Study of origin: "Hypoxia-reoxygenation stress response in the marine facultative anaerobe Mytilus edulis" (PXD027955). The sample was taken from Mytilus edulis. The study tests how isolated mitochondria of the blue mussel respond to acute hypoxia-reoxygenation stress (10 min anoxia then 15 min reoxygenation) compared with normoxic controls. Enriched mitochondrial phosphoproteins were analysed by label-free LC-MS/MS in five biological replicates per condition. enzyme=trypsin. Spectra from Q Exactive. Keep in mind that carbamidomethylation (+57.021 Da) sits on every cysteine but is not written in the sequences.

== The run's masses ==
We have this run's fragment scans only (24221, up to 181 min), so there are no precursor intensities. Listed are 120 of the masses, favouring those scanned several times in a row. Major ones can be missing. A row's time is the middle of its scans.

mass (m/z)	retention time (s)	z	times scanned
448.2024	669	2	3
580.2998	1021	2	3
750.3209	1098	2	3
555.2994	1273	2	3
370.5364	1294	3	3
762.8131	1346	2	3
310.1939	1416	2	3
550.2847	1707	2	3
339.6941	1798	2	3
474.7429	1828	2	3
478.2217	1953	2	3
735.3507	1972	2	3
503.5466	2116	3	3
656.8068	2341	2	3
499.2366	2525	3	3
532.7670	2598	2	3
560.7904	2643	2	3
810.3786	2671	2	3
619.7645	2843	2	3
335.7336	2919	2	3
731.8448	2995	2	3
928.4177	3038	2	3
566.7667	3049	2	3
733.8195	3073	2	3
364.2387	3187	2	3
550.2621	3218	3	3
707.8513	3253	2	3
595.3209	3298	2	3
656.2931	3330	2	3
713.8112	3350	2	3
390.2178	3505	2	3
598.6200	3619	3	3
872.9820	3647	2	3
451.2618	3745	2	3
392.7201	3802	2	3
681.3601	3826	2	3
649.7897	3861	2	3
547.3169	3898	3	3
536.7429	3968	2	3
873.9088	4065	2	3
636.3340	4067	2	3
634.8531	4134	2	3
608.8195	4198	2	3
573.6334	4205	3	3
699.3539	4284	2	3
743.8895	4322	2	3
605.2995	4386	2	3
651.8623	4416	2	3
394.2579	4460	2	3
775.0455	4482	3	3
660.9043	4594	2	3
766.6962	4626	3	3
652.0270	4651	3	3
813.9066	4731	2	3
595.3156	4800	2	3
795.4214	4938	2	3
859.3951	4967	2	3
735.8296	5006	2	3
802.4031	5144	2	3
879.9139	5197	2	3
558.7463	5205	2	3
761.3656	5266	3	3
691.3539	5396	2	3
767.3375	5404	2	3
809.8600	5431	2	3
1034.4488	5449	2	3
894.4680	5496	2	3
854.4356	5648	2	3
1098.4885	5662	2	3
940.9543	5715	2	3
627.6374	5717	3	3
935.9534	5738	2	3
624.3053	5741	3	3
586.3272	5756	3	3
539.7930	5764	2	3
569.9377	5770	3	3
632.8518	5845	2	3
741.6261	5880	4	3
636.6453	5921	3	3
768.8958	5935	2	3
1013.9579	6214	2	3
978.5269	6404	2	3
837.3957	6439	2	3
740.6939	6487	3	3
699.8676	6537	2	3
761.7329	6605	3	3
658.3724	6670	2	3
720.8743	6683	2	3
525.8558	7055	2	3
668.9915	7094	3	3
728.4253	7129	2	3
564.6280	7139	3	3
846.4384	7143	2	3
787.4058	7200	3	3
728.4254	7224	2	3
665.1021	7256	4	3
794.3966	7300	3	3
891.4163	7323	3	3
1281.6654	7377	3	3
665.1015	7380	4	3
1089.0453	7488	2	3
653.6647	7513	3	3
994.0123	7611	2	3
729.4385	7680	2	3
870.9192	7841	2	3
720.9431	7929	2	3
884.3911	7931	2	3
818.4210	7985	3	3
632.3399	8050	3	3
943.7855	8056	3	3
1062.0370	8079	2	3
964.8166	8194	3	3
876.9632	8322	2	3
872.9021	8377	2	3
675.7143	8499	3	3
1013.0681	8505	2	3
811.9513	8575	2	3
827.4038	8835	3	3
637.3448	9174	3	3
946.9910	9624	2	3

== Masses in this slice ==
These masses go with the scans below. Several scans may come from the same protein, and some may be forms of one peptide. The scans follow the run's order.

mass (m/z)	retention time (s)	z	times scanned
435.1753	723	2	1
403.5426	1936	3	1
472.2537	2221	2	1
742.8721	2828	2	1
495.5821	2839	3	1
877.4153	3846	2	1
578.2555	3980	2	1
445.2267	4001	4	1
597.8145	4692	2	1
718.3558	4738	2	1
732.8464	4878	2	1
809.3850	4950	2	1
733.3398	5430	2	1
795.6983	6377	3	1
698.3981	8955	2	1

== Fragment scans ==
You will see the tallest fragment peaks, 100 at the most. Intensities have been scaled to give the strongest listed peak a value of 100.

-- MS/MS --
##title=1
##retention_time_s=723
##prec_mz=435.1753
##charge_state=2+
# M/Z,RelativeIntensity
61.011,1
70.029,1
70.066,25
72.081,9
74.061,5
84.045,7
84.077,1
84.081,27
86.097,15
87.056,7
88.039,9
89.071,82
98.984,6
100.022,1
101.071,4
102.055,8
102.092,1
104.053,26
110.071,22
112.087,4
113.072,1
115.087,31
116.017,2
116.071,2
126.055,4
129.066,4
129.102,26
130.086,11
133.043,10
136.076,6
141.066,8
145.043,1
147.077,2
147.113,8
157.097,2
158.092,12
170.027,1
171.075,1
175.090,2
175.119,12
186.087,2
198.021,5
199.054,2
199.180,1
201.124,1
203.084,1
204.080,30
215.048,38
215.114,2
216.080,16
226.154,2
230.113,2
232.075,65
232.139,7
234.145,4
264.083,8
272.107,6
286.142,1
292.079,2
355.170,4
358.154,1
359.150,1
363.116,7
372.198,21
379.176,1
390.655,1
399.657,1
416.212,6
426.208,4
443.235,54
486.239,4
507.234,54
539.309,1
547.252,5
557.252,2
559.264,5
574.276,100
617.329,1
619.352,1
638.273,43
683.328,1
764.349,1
Matches: {"ACMAGM(+15.99)GR": "almost certain, 99%"}
Protein: MFI2 (MEDL_31881, A0A8S3SAT8)
Fragment ions:
- Imm-M, 104.053
- Imm-R-NH3, 112.087
- Imm-C(cam), 133.043
- y1-NH3, 158.092
- y1, 175.119
- a2, 204.080
- y2-NH3, 215.114
- b2, 232.075
- y2, 232.139
- b3, 363.116
- y4-CH4SO, 372.198
- y3, 379.176
- y7++, 399.657
- y5-CH4SO, 443.235
- y5, 507.234
- y6-CH4SO, 574.276
- y6, 638.273

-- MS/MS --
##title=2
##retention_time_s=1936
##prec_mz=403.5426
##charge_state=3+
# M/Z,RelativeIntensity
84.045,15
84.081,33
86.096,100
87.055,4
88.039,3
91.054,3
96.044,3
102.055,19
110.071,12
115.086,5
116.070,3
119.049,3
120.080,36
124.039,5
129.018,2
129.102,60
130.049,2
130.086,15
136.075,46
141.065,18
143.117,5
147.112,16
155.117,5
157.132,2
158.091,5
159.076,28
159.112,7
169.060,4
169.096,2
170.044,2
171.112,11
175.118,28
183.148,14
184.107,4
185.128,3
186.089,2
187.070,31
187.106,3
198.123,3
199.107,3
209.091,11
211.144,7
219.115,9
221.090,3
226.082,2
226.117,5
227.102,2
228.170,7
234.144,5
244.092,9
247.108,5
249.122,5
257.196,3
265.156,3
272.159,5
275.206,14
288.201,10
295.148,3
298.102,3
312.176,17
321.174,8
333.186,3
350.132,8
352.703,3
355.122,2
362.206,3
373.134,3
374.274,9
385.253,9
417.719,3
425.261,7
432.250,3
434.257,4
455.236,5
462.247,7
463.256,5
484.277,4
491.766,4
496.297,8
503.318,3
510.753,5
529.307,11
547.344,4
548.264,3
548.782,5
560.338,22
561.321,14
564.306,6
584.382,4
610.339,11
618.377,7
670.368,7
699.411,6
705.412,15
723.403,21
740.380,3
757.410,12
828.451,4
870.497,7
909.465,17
Matches: {"LGEGEYGEVKK": "almost certain, 99%"}
Protein: Tyrosine-protein kinase (MEDL_33997, A0A8S3SQZ9)
Fragment ions:
- Imm-E-H2O, 84.045
- Imm-K-NH3, 84.081
- Imm-L/I, 86.096
- Imm-E, 102.055
- y1-H2O, 129.102
- y1-NH3, 130.086
- Imm-Y, 136.075
- a2, 143.117
- y1, 147.112
- b2, 171.112
- internal GEG-H2O, 226.082
- internal GEG, 244.092
- y2-H2O, 257.196
- a3, 272.159
- y2, 275.206
- internal GEY, 350.132
- y6++, 362.206
- internal GEGE, 373.134
- y3, 374.274
- y7-H2O++, 417.719
- y8++, 455.236
- y4, 503.318
- y9-H2O++, 510.753
- y10++, 548.264
- y5, 560.338
- y6, 723.403
- y8, 909.465
Probably mixed in: VSALLSSK (2+), giving b2 187.106, y2 234.144, y3 321.174, y4 434.257, y5 547.344, y6 618.377, y7 705.412

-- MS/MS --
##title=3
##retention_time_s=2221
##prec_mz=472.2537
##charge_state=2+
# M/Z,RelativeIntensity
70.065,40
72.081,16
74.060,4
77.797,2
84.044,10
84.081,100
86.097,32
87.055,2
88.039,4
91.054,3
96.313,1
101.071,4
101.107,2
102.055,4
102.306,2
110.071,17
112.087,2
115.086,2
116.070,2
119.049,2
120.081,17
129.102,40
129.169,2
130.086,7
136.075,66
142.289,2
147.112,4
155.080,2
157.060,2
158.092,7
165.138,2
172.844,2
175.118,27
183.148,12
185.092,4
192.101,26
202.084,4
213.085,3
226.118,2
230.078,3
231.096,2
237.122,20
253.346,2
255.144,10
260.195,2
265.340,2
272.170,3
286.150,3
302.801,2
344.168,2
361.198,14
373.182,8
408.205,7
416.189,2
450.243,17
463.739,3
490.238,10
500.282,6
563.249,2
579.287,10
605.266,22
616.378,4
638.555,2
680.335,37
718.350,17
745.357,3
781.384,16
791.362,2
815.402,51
Matches: {"KPIDEWR": "almost certain, 99%"}
Protein: MFI2 (MEDL_31881, A0A8S3SAT8)
Fragment ions:
- Imm-P, 70.065
- Imm-E-H2O, 84.044
- Imm-K-NH3, 84.081
- Imm-L/I, 86.097
- Imm-D, 88.039
- a1, 101.107
- Imm-E, 102.055
- Imm-R-NH3, 112.087
- y1-NH3, 158.092
- y1, 175.118
- y2-NH3, 344.168
- y2, 361.198
- y6++, 408.205
- precursor-NH3++, 463.739
- y3, 490.238
- y4, 605.266
- y5, 718.350
- y6, 815.402

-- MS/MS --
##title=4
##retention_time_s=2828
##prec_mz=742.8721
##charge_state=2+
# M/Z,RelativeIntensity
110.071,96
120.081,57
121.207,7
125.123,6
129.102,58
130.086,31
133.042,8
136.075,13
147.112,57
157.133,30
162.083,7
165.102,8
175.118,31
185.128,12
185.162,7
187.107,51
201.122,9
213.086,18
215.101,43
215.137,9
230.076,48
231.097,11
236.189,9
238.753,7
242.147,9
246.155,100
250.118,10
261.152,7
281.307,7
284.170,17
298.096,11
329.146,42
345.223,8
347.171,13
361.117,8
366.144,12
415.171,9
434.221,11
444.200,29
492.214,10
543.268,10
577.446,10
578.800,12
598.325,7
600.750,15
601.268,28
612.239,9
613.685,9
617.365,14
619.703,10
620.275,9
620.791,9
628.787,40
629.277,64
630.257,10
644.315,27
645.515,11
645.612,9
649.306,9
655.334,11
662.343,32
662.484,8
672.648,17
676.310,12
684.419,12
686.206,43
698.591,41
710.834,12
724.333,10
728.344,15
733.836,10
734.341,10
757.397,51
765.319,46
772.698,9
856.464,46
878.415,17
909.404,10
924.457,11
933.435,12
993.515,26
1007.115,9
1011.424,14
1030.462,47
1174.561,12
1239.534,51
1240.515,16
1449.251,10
Matches: {"DVNYHVITVCHK": "almost certain, 99%"}
Protein: Tyrosine-protein kinase (MEDL_33997, A0A8S3SQZ9)
Fragment ions:
- Imm-H, 110.071
- y1-H2O, 129.102
- y1-NH3, 130.086
- Imm-C(cam), 133.042
- Imm-Y, 136.075
- y1, 147.112
- a2, 187.107
- b2, 215.101
- y2, 284.170
- b3, 329.146
- internal NYH, 415.171
- y3, 444.200
- b4, 492.214
- y4, 543.268
- y9++, 578.800
- b5-NH3, 612.239
- y5, 644.315
- b6, 728.344
- precursor-NH3++, 734.341
- y6, 757.397
- y7, 856.464
- b8-H2O, 924.457
- y8, 993.515

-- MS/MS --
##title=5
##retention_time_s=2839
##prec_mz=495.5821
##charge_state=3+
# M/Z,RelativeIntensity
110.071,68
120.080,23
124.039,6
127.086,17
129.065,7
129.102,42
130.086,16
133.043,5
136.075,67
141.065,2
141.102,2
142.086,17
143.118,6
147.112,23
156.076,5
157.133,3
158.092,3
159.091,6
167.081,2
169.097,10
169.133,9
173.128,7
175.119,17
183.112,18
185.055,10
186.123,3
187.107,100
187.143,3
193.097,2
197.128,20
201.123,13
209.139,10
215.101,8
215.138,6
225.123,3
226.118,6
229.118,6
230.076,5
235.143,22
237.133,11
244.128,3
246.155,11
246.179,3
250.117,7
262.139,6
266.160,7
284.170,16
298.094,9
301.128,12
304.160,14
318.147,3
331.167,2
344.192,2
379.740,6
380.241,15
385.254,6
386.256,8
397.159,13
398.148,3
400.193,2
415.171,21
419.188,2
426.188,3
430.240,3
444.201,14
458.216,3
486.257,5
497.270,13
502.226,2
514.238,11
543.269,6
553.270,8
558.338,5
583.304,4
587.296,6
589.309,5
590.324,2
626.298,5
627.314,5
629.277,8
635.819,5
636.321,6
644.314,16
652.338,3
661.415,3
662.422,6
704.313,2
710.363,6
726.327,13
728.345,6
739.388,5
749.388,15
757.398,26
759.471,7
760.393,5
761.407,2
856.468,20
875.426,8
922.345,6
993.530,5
Same neutral mass as scan 4, in a different charge state and at about the same time. Recurring here: scan 4's y1, y2, y3, y4, y5, y6, y7 and y8.
Matches: {"DVNYHVITVCHK": "almost certain, 99%"}
Protein: Tyrosine-protein kinase (MEDL_33997, A0A8S3SQZ9)
Fragment ions:
- Imm-H, 110.071
- y1-H2O, 129.102
- y1-NH3, 130.086
- Imm-C(cam), 133.043
- Imm-Y, 136.075
- y1, 147.112
- internal TV-CO, 173.128
- internal TV-H2O, 183.112
- a2, 187.107
- internal IT-CO, 187.143
- internal IT-H2O, 197.128
- internal TV, 201.123
- internal HV-CO, 209.139
- b2, 215.101
- internal IT, 215.138
- internal HV, 237.133
- y2-H2O, 266.160
- y2, 284.170
- internal CH, 298.094
- internal YH, 301.128
- internal NYH, 415.171
- y3-H2O, 426.188
- y3, 444.201
- y8++, 497.270
- internal VNYH, 514.238
- y4, 543.269
- y5-H2O, 626.298
- y10-NH3++, 627.314
- y10++, 635.819
- y10++ M+1, 636.321
- y5, 644.314
- y6-H2O, 739.388
- y6, 757.398
- y7, 856.468
- y8, 993.530

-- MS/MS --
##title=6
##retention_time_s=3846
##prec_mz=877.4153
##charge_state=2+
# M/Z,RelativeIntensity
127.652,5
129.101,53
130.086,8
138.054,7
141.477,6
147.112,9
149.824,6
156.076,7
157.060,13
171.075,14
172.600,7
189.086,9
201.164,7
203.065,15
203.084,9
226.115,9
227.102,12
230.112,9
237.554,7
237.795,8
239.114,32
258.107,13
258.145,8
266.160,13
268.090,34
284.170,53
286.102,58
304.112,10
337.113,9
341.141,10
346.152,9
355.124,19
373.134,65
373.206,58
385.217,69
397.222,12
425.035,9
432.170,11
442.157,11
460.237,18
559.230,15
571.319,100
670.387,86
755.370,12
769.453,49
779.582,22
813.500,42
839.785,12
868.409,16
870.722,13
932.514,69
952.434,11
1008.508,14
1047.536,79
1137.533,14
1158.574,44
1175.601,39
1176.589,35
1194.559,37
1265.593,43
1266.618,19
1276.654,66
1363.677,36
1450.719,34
Matches: {"DSTSSTQDYVVSVTHK": "almost certain, 99%"}
Protein: Tyrosine-protein kinase (MEDL_33997, A0A8S3SQZ9)
Fragment ions:
- y1-H2O, 129.101
- y1-NH3, 130.086
- y1, 147.112
- internal ST-H2O, 171.075
- internal ST, 189.086
- b2, 203.065
- internal TQ, 230.112
- internal TH, 239.114
- y2-H2O, 266.160
- y2, 284.170
- b3-H2O, 286.102
- b3, 304.112
- b4-H2O, 373.134
- y3, 385.217
- internal STQD, 432.170
- y5, 571.319
- y6, 670.387
- y7, 769.453
- precursor-H2O++, 868.409
- y8, 932.514
- y9, 1047.536
- y10-NH3, 1158.574
- y10, 1175.601
- y11, 1276.654
- y12, 1363.677
- y13, 1450.719

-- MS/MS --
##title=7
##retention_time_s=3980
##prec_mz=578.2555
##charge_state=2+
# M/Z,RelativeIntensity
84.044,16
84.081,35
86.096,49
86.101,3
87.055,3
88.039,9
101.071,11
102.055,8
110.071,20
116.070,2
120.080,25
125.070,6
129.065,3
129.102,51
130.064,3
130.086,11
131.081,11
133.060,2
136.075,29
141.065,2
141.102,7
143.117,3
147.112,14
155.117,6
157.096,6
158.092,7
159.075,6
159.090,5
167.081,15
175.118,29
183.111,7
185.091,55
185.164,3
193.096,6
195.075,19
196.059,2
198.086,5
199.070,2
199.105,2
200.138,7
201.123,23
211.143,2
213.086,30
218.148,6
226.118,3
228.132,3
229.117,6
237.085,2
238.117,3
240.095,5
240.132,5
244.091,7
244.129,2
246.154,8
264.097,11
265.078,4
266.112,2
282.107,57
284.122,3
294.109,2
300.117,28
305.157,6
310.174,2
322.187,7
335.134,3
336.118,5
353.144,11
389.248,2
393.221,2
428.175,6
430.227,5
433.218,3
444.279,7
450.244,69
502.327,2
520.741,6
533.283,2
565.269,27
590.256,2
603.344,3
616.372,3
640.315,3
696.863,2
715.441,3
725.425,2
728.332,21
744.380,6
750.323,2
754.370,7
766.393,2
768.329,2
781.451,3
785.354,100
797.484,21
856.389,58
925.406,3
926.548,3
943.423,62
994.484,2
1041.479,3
Matches: {"DPSAGYDGAFR": "almost certain, 99%"}
Protein: MFI2 (MEDL_31881, A0A8S3SAT8)
Fragment ions:
- a1, 88.039
- internal AG-CO, 101.071
- Imm-F, 120.080
- internal AG, 129.065
- internal SA-CO, 131.081
- Imm-Y, 136.075
- internal SA-H2O, 141.065
- y1-NH3, 158.092
- internal SA, 159.075
- y1, 175.118
- a2, 185.091
- b2-H2O, 195.075
- b2, 213.086
- internal DGA, 244.091
- b3-H2O, 282.107
- b3, 300.117
- y2-NH3, 305.157
- y2, 322.187
- internal GYD, 336.118
- b4-H2O, 353.144
- y3, 393.221
- b5, 428.175
- y4-NH3, 433.218
- y4, 450.244
- y10++, 520.741
- y5, 565.269
- y6, 728.332
- y7-NH3, 768.329
- y7, 785.354
- y8, 856.389
- y9-H2O, 925.406
- y9, 943.423

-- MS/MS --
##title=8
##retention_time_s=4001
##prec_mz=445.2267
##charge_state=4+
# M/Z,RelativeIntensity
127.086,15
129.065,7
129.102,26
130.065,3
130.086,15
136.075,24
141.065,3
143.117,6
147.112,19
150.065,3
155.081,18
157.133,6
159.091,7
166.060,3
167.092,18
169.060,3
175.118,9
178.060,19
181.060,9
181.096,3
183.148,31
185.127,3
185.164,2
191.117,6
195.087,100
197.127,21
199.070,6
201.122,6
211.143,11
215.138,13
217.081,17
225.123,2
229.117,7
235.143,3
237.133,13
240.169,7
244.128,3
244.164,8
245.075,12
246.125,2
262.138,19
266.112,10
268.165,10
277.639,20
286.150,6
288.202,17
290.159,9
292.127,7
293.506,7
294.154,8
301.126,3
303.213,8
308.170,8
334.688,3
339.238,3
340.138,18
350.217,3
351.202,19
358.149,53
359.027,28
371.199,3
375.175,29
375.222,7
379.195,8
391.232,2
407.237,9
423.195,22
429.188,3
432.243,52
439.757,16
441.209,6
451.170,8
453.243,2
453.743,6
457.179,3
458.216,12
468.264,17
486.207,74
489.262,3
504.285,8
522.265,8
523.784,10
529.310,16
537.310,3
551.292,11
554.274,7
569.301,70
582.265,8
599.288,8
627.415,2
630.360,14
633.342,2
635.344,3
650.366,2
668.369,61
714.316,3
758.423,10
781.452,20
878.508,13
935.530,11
Matches: {"GHYQIDEGPIVHGLDK": "almost certain, 99%"}
Protein: Tyrosine-protein kinase (MEDL_33997, A0A8S3SQZ9)
Fragment ions:
- internal GP-CO, 127.086
- y1-H2O, 129.102
- y1-NH3, 130.086
- Imm-Y, 136.075
- y1, 147.112
- internal GP, 155.081
- a2, 167.092
- internal PI-CO, 183.148
- b2, 195.087
- internal ID-CO, 201.122
- internal PI, 211.143
- internal DE-CO, 217.081
- internal ID, 229.117
- internal VH, 237.133
- y2-H2O, 244.128
- internal DE, 245.075
- y2, 262.138
- internal GPI, 268.165
- internal YQ, 292.127
- y8+++, 293.506
- internal VHG, 294.154
- internal HY, 301.126
- internal HGL, 308.170
- y6++, 334.688
- b3-H2O, 340.138
- internal IVH, 350.217
- b3, 358.149
- y3, 375.222
- y7++, 391.232
- internal IVHG, 407.237
- internal HGLD, 423.195
- internal HYQ, 429.188
- y4, 432.243
- y8++, 439.757
- a4, 458.216
- y9++, 468.264
- b4, 486.207
- y10-H2O++, 523.784
- y5-H2O, 551.292
- y5, 569.301
- b5-NH3, 582.265
- b5, 599.288
- y6, 668.369
- b6, 714.316
- y7, 781.452
- y8, 878.508
- y9, 935.530

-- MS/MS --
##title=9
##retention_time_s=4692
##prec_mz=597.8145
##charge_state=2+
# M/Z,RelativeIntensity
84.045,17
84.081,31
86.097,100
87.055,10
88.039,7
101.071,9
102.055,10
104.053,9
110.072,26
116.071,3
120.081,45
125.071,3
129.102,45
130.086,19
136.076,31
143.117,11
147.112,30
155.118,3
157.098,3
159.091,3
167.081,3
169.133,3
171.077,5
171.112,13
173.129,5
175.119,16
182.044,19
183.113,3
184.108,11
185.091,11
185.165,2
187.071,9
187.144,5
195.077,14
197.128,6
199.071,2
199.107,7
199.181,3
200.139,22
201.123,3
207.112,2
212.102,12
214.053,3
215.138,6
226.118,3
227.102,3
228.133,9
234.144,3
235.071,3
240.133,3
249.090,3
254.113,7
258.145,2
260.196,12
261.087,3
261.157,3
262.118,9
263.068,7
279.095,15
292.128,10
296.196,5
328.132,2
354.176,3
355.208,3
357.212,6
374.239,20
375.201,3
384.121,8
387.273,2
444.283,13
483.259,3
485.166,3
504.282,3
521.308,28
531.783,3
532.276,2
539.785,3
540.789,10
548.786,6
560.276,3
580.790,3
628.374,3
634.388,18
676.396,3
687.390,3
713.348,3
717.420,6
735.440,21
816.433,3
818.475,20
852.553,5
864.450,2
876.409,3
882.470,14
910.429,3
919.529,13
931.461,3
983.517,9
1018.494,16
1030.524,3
Matches: {"NPTM(+15.99)TLFNLK": "almost certain, 99%"}
Protein: MFI2 (MEDL_31881, A0A8S3SAT8)
Fragment ions:
- Imm-K-NH3, 84.081
- Imm-L/I, 86.097
- a1, 87.055
- Imm-M, 104.053
- Imm-F, 120.081
- y1-H2O, 129.102
- y1-NH3, 130.086
- y1, 147.112
- internal PT-CO, 171.112
- a2, 184.108
- internal TL-CO, 187.144
- b2-NH3, 195.077
- internal TL-H2O, 197.128
- internal PT, 199.107
- internal NL-CO, 200.139
- b2, 212.102
- internal TL, 215.138
- internal NL, 228.133
- internal TM(+15.99), 249.090
- y2, 260.196
- internal LF, 261.157
- internal FN, 262.118
- y3-NH3, 357.212
- y3, 374.239
- internal LFN, 375.201
- y8-H2O++, 483.259
- y4-NH3, 504.282
- y4, 521.308
- y9-H2O++, 531.783
- y9-NH3++, 532.276
- y9++, 540.789
- internal PTM(+15.99)TL, 560.276
- y5, 634.388
- y6-H2O, 717.420
- y6, 735.440
- y7-CH4SO, 818.475
- y7, 882.470
- y8, 983.517
Probably mixed in: DM(+15.99)LGGNGISDEYHVIR (3+), giving y1 175.119, b2 263.068, y5 687.390, y6 816.433, y7 931.461, y8 1018.494

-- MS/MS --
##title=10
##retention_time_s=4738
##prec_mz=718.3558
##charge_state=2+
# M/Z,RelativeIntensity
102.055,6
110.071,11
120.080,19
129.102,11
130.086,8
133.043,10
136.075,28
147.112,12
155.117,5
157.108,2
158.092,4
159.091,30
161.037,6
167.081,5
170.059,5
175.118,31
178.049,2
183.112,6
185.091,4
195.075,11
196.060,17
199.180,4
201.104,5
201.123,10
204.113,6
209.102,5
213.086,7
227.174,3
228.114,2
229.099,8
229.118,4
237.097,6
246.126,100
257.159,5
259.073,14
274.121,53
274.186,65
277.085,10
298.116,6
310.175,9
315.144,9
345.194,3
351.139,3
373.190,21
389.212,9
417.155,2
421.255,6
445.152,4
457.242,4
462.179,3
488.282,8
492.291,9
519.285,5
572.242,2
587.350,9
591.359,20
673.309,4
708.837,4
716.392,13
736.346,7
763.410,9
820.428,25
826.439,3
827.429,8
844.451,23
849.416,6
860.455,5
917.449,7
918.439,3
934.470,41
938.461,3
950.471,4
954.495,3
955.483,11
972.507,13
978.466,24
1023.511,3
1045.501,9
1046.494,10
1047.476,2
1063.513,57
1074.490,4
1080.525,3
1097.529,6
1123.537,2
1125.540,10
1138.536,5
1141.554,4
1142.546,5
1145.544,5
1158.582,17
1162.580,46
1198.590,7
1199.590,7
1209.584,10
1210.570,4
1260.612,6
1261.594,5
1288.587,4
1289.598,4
Matches: {"CLVENGGDVAFVR": "almost certain, 99%"}
Protein: MFI2 (MEDL_31881, A0A8S3SAT8)
Fragment ions:
- Imm-E, 102.055
- Imm-F, 120.080
- a1, 133.043
- y1-H2O, 157.108
- y1-NH3, 158.092
- y1, 175.118
- internal VE-CO, 201.123
- internal VE, 229.118
- a2, 246.126
- y2-NH3, 257.159
- b2, 274.121
- y2, 274.186
- a3, 345.194
- b3, 373.190
- y3, 421.255
- y4, 492.291
- y5, 591.359
- y7, 763.410
- y8, 820.428
- y9-NH3, 917.449
- y9, 934.470
- y10-H2O, 1045.501
- y10-NH3, 1046.494
- y10, 1063.513
- y11-NH3, 1145.544
- y11, 1162.580
- b12, 1261.594
Probably mixed in: EM(+15.99)WQQEVVDVR (2+), giving b2 277.085, y3 389.212, y4 488.282, y5 587.350, y6 716.392, y7 844.451, y8 972.507, y9 1158.582

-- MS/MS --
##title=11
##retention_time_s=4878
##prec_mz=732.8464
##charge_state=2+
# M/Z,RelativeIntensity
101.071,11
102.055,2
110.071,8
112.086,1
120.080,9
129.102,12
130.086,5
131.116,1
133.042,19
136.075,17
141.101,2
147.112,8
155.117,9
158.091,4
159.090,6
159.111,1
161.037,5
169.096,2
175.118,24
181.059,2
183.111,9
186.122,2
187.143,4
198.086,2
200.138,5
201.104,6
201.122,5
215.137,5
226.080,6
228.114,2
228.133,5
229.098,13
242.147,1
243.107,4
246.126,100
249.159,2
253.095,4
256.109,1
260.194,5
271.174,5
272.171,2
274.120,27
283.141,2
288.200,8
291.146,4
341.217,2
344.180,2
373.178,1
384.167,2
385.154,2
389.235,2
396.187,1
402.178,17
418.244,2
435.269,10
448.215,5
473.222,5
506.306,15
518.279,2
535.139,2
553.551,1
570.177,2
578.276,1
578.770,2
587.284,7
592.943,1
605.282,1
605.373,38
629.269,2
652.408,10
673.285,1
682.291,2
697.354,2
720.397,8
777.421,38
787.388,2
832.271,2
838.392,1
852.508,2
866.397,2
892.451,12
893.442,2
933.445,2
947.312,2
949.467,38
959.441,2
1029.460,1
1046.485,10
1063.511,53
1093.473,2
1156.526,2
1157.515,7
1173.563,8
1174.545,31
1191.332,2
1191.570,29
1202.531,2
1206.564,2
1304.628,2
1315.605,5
Matches: {"CLQNGDGDVAFLR": "almost certain, 99%"}
Protein: MFI2 (MEDL_31881, A0A8S3SAT8)
Fragment ions:
- Imm-Q, 101.071
- Imm-R-NH3, 112.086
- Imm-F, 120.080
- a1, 133.042
- y1-NH3, 158.091
- y1, 175.118
- internal LQ, 242.147
- internal QN, 243.107
- a2, 246.126
- b2-H2O, 256.109
- y2-NH3, 271.174
- b2, 274.120
- y2, 288.200
- b3-H2O, 384.167
- b3-NH3, 385.154
- b3, 402.178
- y3-NH3, 418.244
- y3, 435.269
- y4, 506.306
- y11-H2O++, 587.284
- y5, 605.373
- y6, 720.397
- y7, 777.421
- y8, 892.451
- y9, 949.467
- y10-NH3, 1046.485
- y10, 1063.511
- y11-H2O, 1173.563
- y11-NH3, 1174.545
- y11, 1191.570

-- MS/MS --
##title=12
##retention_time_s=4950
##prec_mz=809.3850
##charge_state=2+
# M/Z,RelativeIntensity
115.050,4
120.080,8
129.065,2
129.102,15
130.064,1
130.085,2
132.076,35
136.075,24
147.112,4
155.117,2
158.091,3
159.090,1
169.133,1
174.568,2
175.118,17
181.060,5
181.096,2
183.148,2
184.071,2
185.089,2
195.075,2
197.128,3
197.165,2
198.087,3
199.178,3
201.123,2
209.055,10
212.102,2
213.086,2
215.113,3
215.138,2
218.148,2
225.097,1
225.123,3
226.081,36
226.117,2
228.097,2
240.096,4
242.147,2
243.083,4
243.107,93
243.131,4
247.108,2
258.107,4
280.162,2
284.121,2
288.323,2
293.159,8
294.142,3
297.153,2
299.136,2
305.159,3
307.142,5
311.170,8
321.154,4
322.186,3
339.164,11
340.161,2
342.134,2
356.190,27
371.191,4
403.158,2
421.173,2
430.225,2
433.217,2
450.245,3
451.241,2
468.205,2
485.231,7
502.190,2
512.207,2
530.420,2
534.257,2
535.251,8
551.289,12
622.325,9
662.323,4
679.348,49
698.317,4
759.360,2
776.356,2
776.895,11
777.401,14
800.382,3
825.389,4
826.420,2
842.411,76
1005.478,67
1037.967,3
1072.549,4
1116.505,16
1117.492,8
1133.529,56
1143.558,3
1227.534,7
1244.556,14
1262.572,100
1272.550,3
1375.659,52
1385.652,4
Matches: {"NQIEQYYGATGAFR": "almost certain, 99%"}
Protein: MFI2 (MEDL_31881, A0A8S3SAT8)
Fragment ions:
- Imm-F, 120.080
- internal GA, 129.065
- Imm-Y, 136.075
- y1-NH3, 158.091
- y1, 175.118
- a2, 215.113
- internal IE-CO, 215.138
- b2-H2O, 225.097
- internal IE-H2O, 225.123
- b2-NH3, 226.081
- internal EQ-H2O, 240.096
- internal QI, 242.147
- b2, 243.107
- internal IE, 243.131
- internal EQ, 258.107
- y2-NH3, 305.159
- y2, 322.186
- b3-NH3, 339.164
- b3, 356.190
- internal QIE, 371.191
- internal EQY-H2O, 403.158
- internal EQY, 421.173
- y4-NH3, 433.217
- y4, 450.245
- b4-NH3, 468.205
- b4, 485.231
- y5-NH3, 534.257
- y5, 551.289
- y6, 622.325
- y7-NH3, 662.323
- y7, 679.348
- b6, 776.356
- precursor-H2O++, 800.382
- y8-NH3, 825.389
- y8, 842.411
- y9, 1005.478
- y10-NH3, 1116.505
- y10, 1133.529
- y11-H2O, 1244.556
- y11, 1262.572
- y12, 1375.659

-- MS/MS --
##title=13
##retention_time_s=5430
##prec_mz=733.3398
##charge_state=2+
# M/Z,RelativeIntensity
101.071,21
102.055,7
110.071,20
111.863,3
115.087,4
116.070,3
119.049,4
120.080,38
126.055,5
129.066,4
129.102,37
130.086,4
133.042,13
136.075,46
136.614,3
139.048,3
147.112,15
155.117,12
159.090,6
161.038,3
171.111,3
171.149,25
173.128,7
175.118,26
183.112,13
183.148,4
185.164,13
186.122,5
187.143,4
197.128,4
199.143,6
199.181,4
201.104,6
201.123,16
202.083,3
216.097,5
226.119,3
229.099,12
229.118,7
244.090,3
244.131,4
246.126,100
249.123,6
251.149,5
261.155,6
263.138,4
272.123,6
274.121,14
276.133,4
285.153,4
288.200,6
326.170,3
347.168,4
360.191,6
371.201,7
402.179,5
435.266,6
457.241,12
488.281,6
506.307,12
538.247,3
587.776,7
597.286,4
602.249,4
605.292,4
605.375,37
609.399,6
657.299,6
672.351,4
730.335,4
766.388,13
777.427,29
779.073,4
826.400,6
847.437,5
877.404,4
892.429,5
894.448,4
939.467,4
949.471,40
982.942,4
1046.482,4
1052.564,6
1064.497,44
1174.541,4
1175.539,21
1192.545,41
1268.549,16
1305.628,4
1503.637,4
Against scan 11, the neutral mass is about 0.99 Da heavier. Recurring here: that scan's b3, y1, y2, y3, y4, y5, y7 and y9. Moved by the same mass: that scan's y10 to 1064.497, y11 to 1192.545.
Matches: {"CLQN(+0.98)GDGDVAFLR": "almost certain, 99%"}
Protein: MFI2 (MEDL_31881, A0A8S3SAT8)
Fragment ions:
- Imm-Q, 101.071
- Imm-F, 120.080
- a1, 133.042
- internal VA, 171.111
- y1, 175.118
- internal QN(+0.98)-CO, 216.097
- internal QN(+0.98), 244.090
- a2, 246.126
- internal GDV, 272.123
- b2, 274.121
- y2, 288.200
- b3, 402.179
- y3, 435.266
- y4, 506.307
- y11-H2O++, 587.776
- y5, 605.375
- y7, 777.427
- y9, 949.471
- y10-H2O, 1046.482
- y10, 1064.497
- y11-H2O, 1174.541
- y11-NH3, 1175.539
- y11, 1192.545
- y12, 1305.628

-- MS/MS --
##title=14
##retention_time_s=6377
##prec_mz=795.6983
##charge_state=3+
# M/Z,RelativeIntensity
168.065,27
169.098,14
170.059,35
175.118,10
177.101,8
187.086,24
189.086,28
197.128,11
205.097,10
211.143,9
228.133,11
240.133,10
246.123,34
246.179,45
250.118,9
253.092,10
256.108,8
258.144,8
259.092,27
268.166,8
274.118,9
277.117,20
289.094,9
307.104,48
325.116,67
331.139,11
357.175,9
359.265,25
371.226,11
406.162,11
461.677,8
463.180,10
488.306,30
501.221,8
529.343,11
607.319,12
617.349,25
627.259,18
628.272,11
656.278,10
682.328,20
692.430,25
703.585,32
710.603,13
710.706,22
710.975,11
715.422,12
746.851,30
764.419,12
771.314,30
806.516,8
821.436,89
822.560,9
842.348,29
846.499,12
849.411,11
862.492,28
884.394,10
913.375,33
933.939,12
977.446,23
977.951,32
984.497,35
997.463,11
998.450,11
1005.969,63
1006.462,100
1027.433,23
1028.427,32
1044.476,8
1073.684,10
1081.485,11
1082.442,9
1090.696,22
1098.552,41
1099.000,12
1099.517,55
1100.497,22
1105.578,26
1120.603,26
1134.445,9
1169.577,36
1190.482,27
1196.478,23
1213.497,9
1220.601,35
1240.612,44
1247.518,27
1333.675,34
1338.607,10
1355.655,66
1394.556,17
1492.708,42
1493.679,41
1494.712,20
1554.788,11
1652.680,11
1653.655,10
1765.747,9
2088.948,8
Matches: {"TSWGSTCLHDAANYGFEEIVK": "almost certain, 99%"}
Protein: Tyrosine-protein kinase (MEDL_33997, A0A8S3SQZ9)
Fragment ions:
- b2, 189.086
- y2, 246.179
- internal SWG, 331.139
- y3, 359.265
- internal FEE, 406.162
- internal GFEE, 463.180
- y4, 488.306
- y5, 617.349
- y13++, 746.851
- y6, 764.419
- y7, 821.436
- y16++, 933.939
- y17++, 977.446
- y17++ M+1, 977.951
- y8, 984.497
- y18-NH3++, 997.463
- y18++, 1005.969
- y18++ M+1, 1006.462
- y9, 1098.552
- y19++, 1099.000
- y10, 1169.577
- y11, 1240.612
- y12-NH3, 1338.607
- y12, 1355.655
- y13, 1492.708

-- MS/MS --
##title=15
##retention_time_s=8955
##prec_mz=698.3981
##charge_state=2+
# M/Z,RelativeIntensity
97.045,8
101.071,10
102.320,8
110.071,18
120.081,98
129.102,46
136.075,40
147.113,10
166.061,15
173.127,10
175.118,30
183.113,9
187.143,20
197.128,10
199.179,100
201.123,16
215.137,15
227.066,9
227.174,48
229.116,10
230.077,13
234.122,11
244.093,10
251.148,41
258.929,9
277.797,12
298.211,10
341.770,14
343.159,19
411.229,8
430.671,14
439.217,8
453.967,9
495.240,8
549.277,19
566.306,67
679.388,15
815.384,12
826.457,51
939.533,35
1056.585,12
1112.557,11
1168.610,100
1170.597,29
Matches: {"LLGGDIFLPFFR via the M+1 peak": "almost certain, 99%"}
Protein: IPO4 (MEDL_22380, A0A8S3RG34)
Fragment ions:
- Imm-F, 120.081
- y1, 175.118
- a2, 199.179
- internal DI-CO, 201.123
- b2, 227.174
- internal DI, 229.116
- internal GGD, 230.077
- internal LGGD, 343.159
- y4-NH3, 549.277
- y4, 566.306
- y5, 679.388
- y6, 826.457
- y7, 939.533
- y10, 1168.610

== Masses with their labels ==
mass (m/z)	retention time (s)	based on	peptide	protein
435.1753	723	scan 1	ACMAGM(+15.99)GR	MFI2 (A0A8S3SAT8)
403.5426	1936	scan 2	LGEGEYGEVKK	Tyrosine-protein kinase (A0A8S3SQZ9)
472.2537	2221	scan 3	KPIDEWR	MFI2 (A0A8S3SAT8)
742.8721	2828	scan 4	DVNYHVITVCHK	Tyrosine-protein kinase (A0A8S3SQZ9)
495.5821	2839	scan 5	DVNYHVITVCHK	Tyrosine-protein kinase (A0A8S3SQZ9)
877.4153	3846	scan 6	DSTSSTQDYVVSVTHK	Tyrosine-protein kinase (A0A8S3SQZ9)
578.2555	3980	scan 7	DPSAGYDGAFR	MFI2 (A0A8S3SAT8)
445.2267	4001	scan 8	GHYQIDEGPIVHGLDK	Tyrosine-protein kinase (A0A8S3SQZ9)
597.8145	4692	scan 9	NPTM(+15.99)TLFNLK	MFI2 (A0A8S3SAT8)
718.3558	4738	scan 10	CLVENGGDVAFVR	MFI2 (A0A8S3SAT8)
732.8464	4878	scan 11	CLQNGDGDVAFLR	MFI2 (A0A8S3SAT8)
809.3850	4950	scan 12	NQIEQYYGATGAFR	MFI2 (A0A8S3SAT8)
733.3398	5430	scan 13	CLQN(+0.98)GDGDVAFLR	MFI2 (A0A8S3SAT8)
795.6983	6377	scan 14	TSWGSTCLHDAANYGFEEIVK	Tyrosine-protein kinase (A0A8S3SQZ9)
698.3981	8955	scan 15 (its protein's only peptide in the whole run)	LLGGDIFLPFFR via the M+1 peak	IPO4 (A0A8S3RG34) (rests on one peptide)

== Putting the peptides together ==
- Scans 1, 3, 7, 9, 10, 11, 12 and 13: 7 peptides of MFI2 (MEDL_31881, A0A8S3SAT8). These scans cover residues 130-153, 382-391, 395-402, 471-497 and 532-538 of its 627 residues.
- Scans 2, 4, 5, 6, 8 and 14: 5 peptides of Tyrosine-protein kinase (MEDL_33997, A0A8S3SQZ9). These scans cover residues 82-97, 111-126, 192-212, 362-373 and 528-538 of its 809 residues.